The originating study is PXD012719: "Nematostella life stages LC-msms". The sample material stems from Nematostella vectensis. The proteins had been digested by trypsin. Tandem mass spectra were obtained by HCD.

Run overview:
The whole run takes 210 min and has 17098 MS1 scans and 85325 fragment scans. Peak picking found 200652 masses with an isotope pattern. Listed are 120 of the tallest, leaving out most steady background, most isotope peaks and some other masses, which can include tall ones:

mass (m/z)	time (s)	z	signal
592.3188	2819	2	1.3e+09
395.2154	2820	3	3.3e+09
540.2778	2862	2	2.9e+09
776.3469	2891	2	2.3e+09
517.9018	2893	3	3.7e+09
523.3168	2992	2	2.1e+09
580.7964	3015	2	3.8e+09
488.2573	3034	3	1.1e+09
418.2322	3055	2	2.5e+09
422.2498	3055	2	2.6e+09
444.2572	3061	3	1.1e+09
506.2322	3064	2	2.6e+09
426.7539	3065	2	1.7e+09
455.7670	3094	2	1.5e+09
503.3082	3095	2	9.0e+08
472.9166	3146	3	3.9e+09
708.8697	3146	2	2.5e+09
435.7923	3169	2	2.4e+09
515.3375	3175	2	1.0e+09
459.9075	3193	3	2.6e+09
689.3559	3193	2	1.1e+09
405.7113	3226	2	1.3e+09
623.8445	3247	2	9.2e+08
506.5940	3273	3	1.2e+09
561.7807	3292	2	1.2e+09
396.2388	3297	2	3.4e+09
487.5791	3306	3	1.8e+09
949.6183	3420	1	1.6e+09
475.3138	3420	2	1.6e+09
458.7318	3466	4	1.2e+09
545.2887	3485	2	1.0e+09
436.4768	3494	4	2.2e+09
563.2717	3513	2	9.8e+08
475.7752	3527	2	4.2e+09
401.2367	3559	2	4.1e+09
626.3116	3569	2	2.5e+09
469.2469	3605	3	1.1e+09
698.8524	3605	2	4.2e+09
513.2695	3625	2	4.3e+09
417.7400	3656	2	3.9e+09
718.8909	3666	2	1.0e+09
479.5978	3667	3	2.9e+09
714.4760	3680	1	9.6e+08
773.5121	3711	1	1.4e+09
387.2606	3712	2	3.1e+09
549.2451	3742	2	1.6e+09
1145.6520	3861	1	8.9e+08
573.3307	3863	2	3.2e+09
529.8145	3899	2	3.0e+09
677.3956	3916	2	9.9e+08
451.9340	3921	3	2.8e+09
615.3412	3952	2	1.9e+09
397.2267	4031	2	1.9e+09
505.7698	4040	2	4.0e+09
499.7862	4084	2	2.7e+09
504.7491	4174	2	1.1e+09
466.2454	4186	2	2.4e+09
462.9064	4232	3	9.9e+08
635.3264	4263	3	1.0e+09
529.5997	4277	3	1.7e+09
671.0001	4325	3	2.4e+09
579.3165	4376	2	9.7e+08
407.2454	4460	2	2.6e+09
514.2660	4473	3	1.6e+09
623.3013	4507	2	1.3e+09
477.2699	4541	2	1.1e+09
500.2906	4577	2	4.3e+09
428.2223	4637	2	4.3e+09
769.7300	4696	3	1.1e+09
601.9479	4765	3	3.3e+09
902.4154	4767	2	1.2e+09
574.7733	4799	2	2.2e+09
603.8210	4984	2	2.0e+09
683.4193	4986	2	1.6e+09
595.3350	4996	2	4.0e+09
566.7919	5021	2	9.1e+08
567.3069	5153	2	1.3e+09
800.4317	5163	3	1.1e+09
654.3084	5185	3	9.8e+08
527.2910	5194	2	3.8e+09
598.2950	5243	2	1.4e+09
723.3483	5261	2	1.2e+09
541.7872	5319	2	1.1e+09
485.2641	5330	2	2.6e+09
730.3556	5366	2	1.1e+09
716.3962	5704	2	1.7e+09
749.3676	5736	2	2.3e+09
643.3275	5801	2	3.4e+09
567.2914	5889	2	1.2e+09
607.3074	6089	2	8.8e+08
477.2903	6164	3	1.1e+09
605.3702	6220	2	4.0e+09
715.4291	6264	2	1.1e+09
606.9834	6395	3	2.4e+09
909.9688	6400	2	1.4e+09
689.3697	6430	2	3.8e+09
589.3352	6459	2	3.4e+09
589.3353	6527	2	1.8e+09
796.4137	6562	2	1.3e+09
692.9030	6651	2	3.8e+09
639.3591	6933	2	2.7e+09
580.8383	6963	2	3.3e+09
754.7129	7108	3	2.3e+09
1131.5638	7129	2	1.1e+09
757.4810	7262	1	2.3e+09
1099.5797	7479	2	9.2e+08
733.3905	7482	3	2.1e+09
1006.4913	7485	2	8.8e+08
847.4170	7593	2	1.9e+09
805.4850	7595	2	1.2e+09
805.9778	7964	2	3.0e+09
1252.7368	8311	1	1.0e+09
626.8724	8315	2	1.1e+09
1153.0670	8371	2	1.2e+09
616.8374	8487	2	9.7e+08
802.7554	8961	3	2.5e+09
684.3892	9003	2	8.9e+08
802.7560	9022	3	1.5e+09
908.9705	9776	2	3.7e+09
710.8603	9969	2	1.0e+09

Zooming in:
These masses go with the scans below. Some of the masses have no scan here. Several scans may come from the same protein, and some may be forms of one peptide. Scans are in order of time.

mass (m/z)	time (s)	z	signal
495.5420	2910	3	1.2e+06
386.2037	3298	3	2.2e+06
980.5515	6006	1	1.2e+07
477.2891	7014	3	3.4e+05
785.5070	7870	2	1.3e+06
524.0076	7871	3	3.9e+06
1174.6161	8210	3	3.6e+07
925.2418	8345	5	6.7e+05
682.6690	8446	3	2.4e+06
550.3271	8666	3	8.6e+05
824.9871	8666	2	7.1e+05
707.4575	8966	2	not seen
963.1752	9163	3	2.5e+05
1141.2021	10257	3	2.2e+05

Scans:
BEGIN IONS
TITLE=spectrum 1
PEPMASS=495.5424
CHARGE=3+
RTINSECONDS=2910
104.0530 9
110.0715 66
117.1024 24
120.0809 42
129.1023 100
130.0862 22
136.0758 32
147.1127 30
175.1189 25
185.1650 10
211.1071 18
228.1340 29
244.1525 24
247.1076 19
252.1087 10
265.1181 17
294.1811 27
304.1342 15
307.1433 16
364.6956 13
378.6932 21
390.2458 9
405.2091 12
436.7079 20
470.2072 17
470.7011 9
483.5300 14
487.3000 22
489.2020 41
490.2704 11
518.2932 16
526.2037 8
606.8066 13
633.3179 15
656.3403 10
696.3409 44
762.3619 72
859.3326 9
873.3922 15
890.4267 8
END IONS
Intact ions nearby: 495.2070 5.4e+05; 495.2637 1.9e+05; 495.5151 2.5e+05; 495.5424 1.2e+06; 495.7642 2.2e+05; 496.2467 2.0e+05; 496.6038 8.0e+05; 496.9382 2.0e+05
Identified fragments: y(1) (147.1127), y(2) (307.1433), y(3) (470.2072), y(4)++ (304.1342), y(7)++ (470.7011), y(1)-H2O (129.1023), y(1)-NH3 (130.0862), b(4)-H2O (526.2037), b(7)-H2O (859.3326), a(2) (265.1181), prec-H2O+++ (489.2020), Imm-H (110.0715), Imm-F (120.0809), Imm-Y (136.0758)
Best match: EYNHFADHYC(cam)K at M+1, very high, 99%
Protein: Importin N-terminal domain-containing protein (NEMVEDRAFT_v1g177781, A7RH01)

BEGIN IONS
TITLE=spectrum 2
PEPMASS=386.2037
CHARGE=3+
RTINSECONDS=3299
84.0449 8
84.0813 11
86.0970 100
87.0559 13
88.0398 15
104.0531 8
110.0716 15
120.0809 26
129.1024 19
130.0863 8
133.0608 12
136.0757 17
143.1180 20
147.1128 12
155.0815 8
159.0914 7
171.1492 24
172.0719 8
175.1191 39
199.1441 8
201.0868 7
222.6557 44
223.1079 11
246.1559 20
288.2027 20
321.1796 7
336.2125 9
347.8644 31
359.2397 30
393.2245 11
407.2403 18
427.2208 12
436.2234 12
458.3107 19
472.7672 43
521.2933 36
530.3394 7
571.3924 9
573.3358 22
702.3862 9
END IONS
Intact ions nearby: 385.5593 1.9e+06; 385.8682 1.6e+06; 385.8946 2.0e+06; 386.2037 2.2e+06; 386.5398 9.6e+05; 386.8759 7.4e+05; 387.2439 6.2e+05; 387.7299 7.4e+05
Identified fragments: y(1) (147.1128), y(7)++ (436.2234), b(2) (172.0719), y(1)-H2O (129.1024), y(1)-NH3 (130.0863), y(7)-H2O++ (427.2208), a(1) (87.0559), Imm-K-NH3 (84.0813), Imm-L/I (86.0970), Imm-H (110.0716), Imm-W (159.0914)
Best match: NGISNSLHWK at M+1, low, 55%
Protein: Importin N-terminal domain-containing protein (NEMVEDRAFT_v1g177781, A7RH01), if the peptide is right

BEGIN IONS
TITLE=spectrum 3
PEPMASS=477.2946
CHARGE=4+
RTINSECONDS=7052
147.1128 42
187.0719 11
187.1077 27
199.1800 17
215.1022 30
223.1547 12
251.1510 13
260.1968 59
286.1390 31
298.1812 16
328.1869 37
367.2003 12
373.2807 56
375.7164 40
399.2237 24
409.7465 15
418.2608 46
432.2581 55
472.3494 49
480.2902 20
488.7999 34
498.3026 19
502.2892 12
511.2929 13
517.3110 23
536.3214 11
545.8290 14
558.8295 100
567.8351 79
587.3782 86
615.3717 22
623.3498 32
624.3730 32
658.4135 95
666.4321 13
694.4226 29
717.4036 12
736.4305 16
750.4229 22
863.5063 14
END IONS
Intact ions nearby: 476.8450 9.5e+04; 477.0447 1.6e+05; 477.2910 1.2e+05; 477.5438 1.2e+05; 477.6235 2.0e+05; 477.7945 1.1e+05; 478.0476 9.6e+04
Identified fragments: y(1) (147.1128), y(2) (260.1968), y(3) (373.2807), y(4) (472.3494), y(5) (587.3782), y(6) (658.4135), b(7) (750.4229), b(7)++ (375.7164), b(8) (863.5063), b(8)++ (432.2581), b(9)++ (488.7999), b(10)++ (517.3110), b(11)++ (567.8351), b(12)++ (624.3730), b(14)++ (717.4036), b(6)-H2O++ (298.1812), b(7)-NH3++ (367.2003), b(9)-NH3++ (480.2902), b(11)-H2O++ (558.8295), b(12)-H2O++ (615.3717), internal-AD (187.0719), internal-DV-CO (187.1077), internal-DV (215.1022), internal-LH-CO (223.1547), internal-LH (251.1510), internal-ADV (286.1390), internal-DVL (328.1869), internal-LADV (399.2237)
Best match: KKDGALHIIGTLADVLLK at M+1, very high, 99%
Protein: Importin N-terminal domain-containing protein (NEMVEDRAFT_v1g177781, A7RH01)

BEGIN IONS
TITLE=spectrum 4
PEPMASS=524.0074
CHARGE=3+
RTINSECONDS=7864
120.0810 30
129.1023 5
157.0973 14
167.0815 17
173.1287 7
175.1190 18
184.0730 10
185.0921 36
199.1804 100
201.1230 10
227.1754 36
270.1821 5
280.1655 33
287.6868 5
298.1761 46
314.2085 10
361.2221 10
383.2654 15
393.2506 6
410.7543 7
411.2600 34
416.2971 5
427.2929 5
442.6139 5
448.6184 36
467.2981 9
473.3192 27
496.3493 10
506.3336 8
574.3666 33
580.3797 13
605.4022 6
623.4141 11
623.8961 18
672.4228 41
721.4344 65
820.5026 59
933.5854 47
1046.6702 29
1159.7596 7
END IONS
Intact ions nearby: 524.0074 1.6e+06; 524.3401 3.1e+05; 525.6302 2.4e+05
Identified fragments: y(1) (175.1190), y(3) (416.2971), y(4) (473.3192), y(5) (574.3666), y(5)++ (287.6868), y(6) (721.4344), y(6)++ (361.2221), y(7) (820.5026), y(7)++ (410.7543), y(8) (933.5854), y(8)++ (467.2981), y(9) (1046.6702), y(10) (1159.7596), y(10)++ (580.3797), y(11)++ (623.8961), y(12)++ (672.4228), y(12)+++ (448.6184), b(2) (227.1754), b(4) (411.2600), b(4)-H2O (393.2506), b(5)-H2O (506.3336), a(2) (199.1804), a(4) (383.2654), internal-PS-CO (157.0973), internal-PS-H2O (167.0815), internal-SI-CO (173.1287), internal-PS (185.0921), internal-SI (201.1230), internal-LPS-H2O (280.1655), internal-LPS (298.1761), internal-SIL (314.2085), internal-SILL (427.2929), internal-PSILLV (623.4141), Imm-F (120.0810)
Best match: ILPSILLVFTGLKR, very high, 99%
Protein: Importin N-terminal domain-containing protein (NEMVEDRAFT_v1g177781, A7RH01)

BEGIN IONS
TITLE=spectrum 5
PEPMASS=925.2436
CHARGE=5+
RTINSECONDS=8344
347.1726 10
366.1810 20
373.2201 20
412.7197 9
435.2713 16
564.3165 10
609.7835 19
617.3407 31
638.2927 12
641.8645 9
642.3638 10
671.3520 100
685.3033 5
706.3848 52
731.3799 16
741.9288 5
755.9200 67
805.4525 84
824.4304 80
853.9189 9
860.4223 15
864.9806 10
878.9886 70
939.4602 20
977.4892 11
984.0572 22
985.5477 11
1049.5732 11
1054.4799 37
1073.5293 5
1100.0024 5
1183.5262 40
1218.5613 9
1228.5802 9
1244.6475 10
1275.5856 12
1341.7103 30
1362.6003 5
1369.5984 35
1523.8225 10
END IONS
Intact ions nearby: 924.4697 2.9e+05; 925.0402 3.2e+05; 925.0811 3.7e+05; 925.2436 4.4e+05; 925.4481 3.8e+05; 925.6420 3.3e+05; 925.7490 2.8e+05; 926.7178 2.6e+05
Identified fragments: y(3) (435.2713), y(4) (564.3165), y(6) (824.4304), y(6)++ (412.7197), y(7) (939.4602), y(8) (1054.4799), y(9) (1183.5262), y(10) (1369.5984), y(10)++ (685.3033), b(11)++ (641.8645), b(12)++ (706.3848), b(13)++ (755.9200), b(14)++ (805.4525), b(15)++ (878.9886), b(17)++ (984.0572), b(18)++ (1049.5732), b(11)++ M+1 (642.3638)
Best match: IMRPHVHGIIQEVVFPLMC(cam)YTDEDQELWEDDPYEFIR at M+2, high, 90%
Protein: Importin N-terminal domain-containing protein (NEMVEDRAFT_v1g177781, A7RH01)

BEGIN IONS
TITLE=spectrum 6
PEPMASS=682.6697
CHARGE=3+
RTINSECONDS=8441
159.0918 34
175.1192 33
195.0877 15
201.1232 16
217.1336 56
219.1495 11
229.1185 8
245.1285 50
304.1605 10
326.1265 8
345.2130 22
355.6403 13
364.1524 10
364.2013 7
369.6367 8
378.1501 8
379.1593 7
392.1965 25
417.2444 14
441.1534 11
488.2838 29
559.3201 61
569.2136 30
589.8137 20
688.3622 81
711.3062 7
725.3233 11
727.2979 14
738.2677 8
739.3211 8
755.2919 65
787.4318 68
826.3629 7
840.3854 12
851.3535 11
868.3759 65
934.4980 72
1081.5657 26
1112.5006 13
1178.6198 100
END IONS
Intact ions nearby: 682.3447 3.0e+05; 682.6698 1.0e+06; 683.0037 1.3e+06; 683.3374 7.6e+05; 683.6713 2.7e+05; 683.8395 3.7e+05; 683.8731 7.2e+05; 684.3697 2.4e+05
Identified fragments: y(1) (175.1192), y(2) (304.1605), y(3) (417.2444), y(4) (488.2838), y(5) (559.3201), y(6) (688.3622), y(7) (787.4318), y(8) (934.4980), y(9) (1081.5657), y(10) (1178.6198), y(10)++ (589.8137), b(2) (195.0877), b(3) (326.1265), b(4) (441.1534), b(5) (569.2136), b(6) (755.2919), b(6)++ (378.1501), b(7) (868.3759), b(9) (1112.5006), b(6)-NH3 (738.2677), b(6)-NH3++ (369.6367), b(7)-NH3 (851.3535), a(6) (727.2979), a(7) (840.3854), internal-VE-CO (201.1232), internal-PF-CO (217.1336), internal-VE (229.1185), internal-PF (245.1285), internal-PFF (392.1965), Imm-W (159.0918)
Best match: GHMDQWLPFFVEAALER, very high, 99%
Protein: Importin N-terminal domain-containing protein (NEMVEDRAFT_v1g177781, A7RH01)

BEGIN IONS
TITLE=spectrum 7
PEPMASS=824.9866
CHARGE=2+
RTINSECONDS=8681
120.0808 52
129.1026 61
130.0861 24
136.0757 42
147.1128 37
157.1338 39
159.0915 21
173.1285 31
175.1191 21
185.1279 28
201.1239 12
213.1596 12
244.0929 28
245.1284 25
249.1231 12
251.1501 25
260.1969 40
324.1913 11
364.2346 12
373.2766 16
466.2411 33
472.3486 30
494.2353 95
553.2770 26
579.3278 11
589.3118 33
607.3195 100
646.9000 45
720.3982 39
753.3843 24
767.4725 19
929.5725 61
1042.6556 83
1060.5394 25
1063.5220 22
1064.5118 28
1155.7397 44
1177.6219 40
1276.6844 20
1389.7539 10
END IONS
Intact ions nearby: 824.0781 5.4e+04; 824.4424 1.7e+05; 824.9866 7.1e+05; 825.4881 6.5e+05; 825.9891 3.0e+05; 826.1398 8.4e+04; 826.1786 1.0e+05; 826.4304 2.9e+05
Identified fragments: y(1) (147.1128), y(2) (260.1969), y(3) (373.2766), y(4) (472.3486), y(9) (929.5725), y(10) (1042.6556), y(11) (1155.7397), y(12)++ (646.9000), y(15)++ (767.4725), b(3) (244.0929), b(5) (494.2353), b(6) (607.3195), b(7) (720.3982), b(12) (1177.6219), b(12)++ (589.3118), b(13) (1276.6844), y(1)-H2O (129.1026), y(1)-NH3 (130.0861), a(5) (466.2411), a(6) (579.3278), internal-AL-CO (157.1338), internal-AL (185.1279), internal-VL (213.1596), internal-LH (251.1501), internal-LHI (364.2346)
Best match: DGALHIIGTLADVLLK, very high, 99%
Protein: Importin N-terminal domain-containing protein (NEMVEDRAFT_v1g177781, A7RH01)

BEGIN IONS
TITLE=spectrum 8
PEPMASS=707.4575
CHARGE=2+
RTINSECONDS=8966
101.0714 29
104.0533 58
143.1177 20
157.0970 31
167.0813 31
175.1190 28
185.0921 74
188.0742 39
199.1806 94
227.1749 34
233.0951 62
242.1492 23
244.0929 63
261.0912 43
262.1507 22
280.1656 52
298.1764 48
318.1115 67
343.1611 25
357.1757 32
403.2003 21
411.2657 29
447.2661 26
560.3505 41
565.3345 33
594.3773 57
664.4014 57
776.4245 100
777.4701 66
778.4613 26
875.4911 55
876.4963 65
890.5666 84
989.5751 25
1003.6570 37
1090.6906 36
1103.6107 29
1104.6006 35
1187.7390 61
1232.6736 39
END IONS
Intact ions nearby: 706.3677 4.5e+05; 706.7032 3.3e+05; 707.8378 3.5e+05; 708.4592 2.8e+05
Against scan 4, the neutral mass is about 156.10 Da lighter. The peaks in common include scan 4's b(2) and b(4). Shifted by that mass, divided by the ion's charge: that scan's y(6) to 565.3345 (y(5) here), y(7) to 664.4014 (y(6) here), y(9) to 890.5666 (y(8) here), y(10) to 1003.6570 (y(9) here), y(12)++ to 594.3773 (y(11)++ here).
Identified fragments: y(5) (565.3345), y(6) (664.4014), y(8) (890.5666), y(9) (1003.6570), y(10) (1090.6906), y(11) (1187.7390), y(11)++ (594.3773), b(2) (227.1749), b(4) (411.2657), a(2) (199.1806), internal-LPS-H2O (280.1656), internal-LPS (298.1764)
Best match: ILPSILLVFTGLK, very high, 99%
Protein: Importin N-terminal domain-containing protein (NEMVEDRAFT_v1g177781, A7RH01)

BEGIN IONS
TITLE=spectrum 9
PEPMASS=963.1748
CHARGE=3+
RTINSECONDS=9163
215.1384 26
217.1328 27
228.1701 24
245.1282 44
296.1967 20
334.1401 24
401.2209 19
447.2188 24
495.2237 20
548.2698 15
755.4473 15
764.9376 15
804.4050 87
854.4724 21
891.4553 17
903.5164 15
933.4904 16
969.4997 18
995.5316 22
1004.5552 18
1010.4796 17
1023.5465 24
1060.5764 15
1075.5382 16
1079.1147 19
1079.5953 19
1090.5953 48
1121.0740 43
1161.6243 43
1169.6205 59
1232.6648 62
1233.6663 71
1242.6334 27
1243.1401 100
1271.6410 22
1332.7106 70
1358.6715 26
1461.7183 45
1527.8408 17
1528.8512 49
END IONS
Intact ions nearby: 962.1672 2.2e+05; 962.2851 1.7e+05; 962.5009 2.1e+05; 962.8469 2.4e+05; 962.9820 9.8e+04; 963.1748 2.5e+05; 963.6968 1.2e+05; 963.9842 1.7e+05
Identified fragments: y(7) (755.4473), y(10) (1090.5953), y(11) (1161.6243), y(12) (1232.6648), y(15) (1527.8408), y(19)++ (995.5316), b(2) (228.1701), b(8) (1010.4796), y(12) M+1 (1233.6663), y(15) M+1 (1528.8512)
Best match: VKYDIFEDFISPVVAASTFLHTAVSK at M+3, high, 90%
Protein: Importin N-terminal domain-containing protein (NEMVEDRAFT_v1g177781, A7RH01)

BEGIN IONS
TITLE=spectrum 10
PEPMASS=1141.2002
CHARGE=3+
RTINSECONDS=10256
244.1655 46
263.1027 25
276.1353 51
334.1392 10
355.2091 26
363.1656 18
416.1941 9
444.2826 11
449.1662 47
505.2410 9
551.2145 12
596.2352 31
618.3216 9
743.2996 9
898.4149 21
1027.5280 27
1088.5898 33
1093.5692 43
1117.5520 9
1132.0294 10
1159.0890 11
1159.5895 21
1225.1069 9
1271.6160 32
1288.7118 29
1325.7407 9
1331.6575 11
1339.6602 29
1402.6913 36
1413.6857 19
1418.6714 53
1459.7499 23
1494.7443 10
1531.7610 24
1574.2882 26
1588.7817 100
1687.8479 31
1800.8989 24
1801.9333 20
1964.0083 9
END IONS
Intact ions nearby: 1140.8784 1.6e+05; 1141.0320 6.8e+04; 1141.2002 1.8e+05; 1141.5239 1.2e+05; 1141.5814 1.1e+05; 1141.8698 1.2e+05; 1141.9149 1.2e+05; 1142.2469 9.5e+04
Identified fragments: y(2) (244.1655), y(4) (444.2826), y(10) (1088.5898), y(12) (1288.7118), y(19)++ (1093.5692), y(20)++ (1159.0890), y(23)++ (1339.6602), b(3) (334.1392), b(4) (449.1662), b(5) (596.2352), b(6) (743.2996), y(20)++ M+1 (1159.5895)
Best match: DAFDFFTEMMPC(cam)LHNYITVDTPAFISIPK at M+1, low, 60%
Protein: Importin N-terminal domain-containing protein (NEMVEDRAFT_v1g177781, A7RH01), if the peptide is right

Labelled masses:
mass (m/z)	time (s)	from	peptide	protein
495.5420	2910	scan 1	EYNHFADHYC(cam)K at M+1	Importin N-terminal domain-containing protein (A7RH01)
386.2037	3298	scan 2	NGISNSLHWK at M+1 (uncertain)	Importin N-terminal domain-containing protein (A7RH01), if the peptide is right
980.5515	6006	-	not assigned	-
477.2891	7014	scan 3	KKDGALHIIGTLADVLLK at M+1	Importin N-terminal domain-containing protein (A7RH01)
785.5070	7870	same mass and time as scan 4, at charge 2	ILPSILLVFTGLKR	Importin N-terminal domain-containing protein (A7RH01)
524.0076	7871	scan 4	ILPSILLVFTGLKR	Importin N-terminal domain-containing protein (A7RH01)
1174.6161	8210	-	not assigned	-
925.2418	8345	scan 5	IMRPHVHGIIQEVVFPLMC(cam)YTDEDQELWEDDPYEFIR at M+2	Importin N-terminal domain-containing protein (A7RH01)
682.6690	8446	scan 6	GHMDQWLPFFVEAALER	Importin N-terminal domain-containing protein (A7RH01)
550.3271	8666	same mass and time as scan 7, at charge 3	DGALHIIGTLADVLLK	Importin N-terminal domain-containing protein (A7RH01)
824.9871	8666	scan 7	DGALHIIGTLADVLLK	Importin N-terminal domain-containing protein (A7RH01)
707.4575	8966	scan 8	ILPSILLVFTGLK	Importin N-terminal domain-containing protein (A7RH01)
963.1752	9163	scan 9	VKYDIFEDFISPVVAASTFLHTAVSK at M+3	Importin N-terminal domain-containing protein (A7RH01)
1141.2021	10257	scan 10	DAFDFFTEMMPC(cam)LHNYITVDTPAFISIPK at M+1 (uncertain)	Importin N-terminal domain-containing protein (A7RH01), if the peptide is right

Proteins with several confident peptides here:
- Scans 1, 3, 4, 5, 6, 7, 8 and 9: 8 peptides of Importin N-terminal domain-containing protein (NEMVEDRAFT_v1g177781, A7RH01). These scans cover residues 243-253, 300-362, 389-406, 714-730 and 825-838 of its 994 residues. Scans 2 and 10 may belong here too.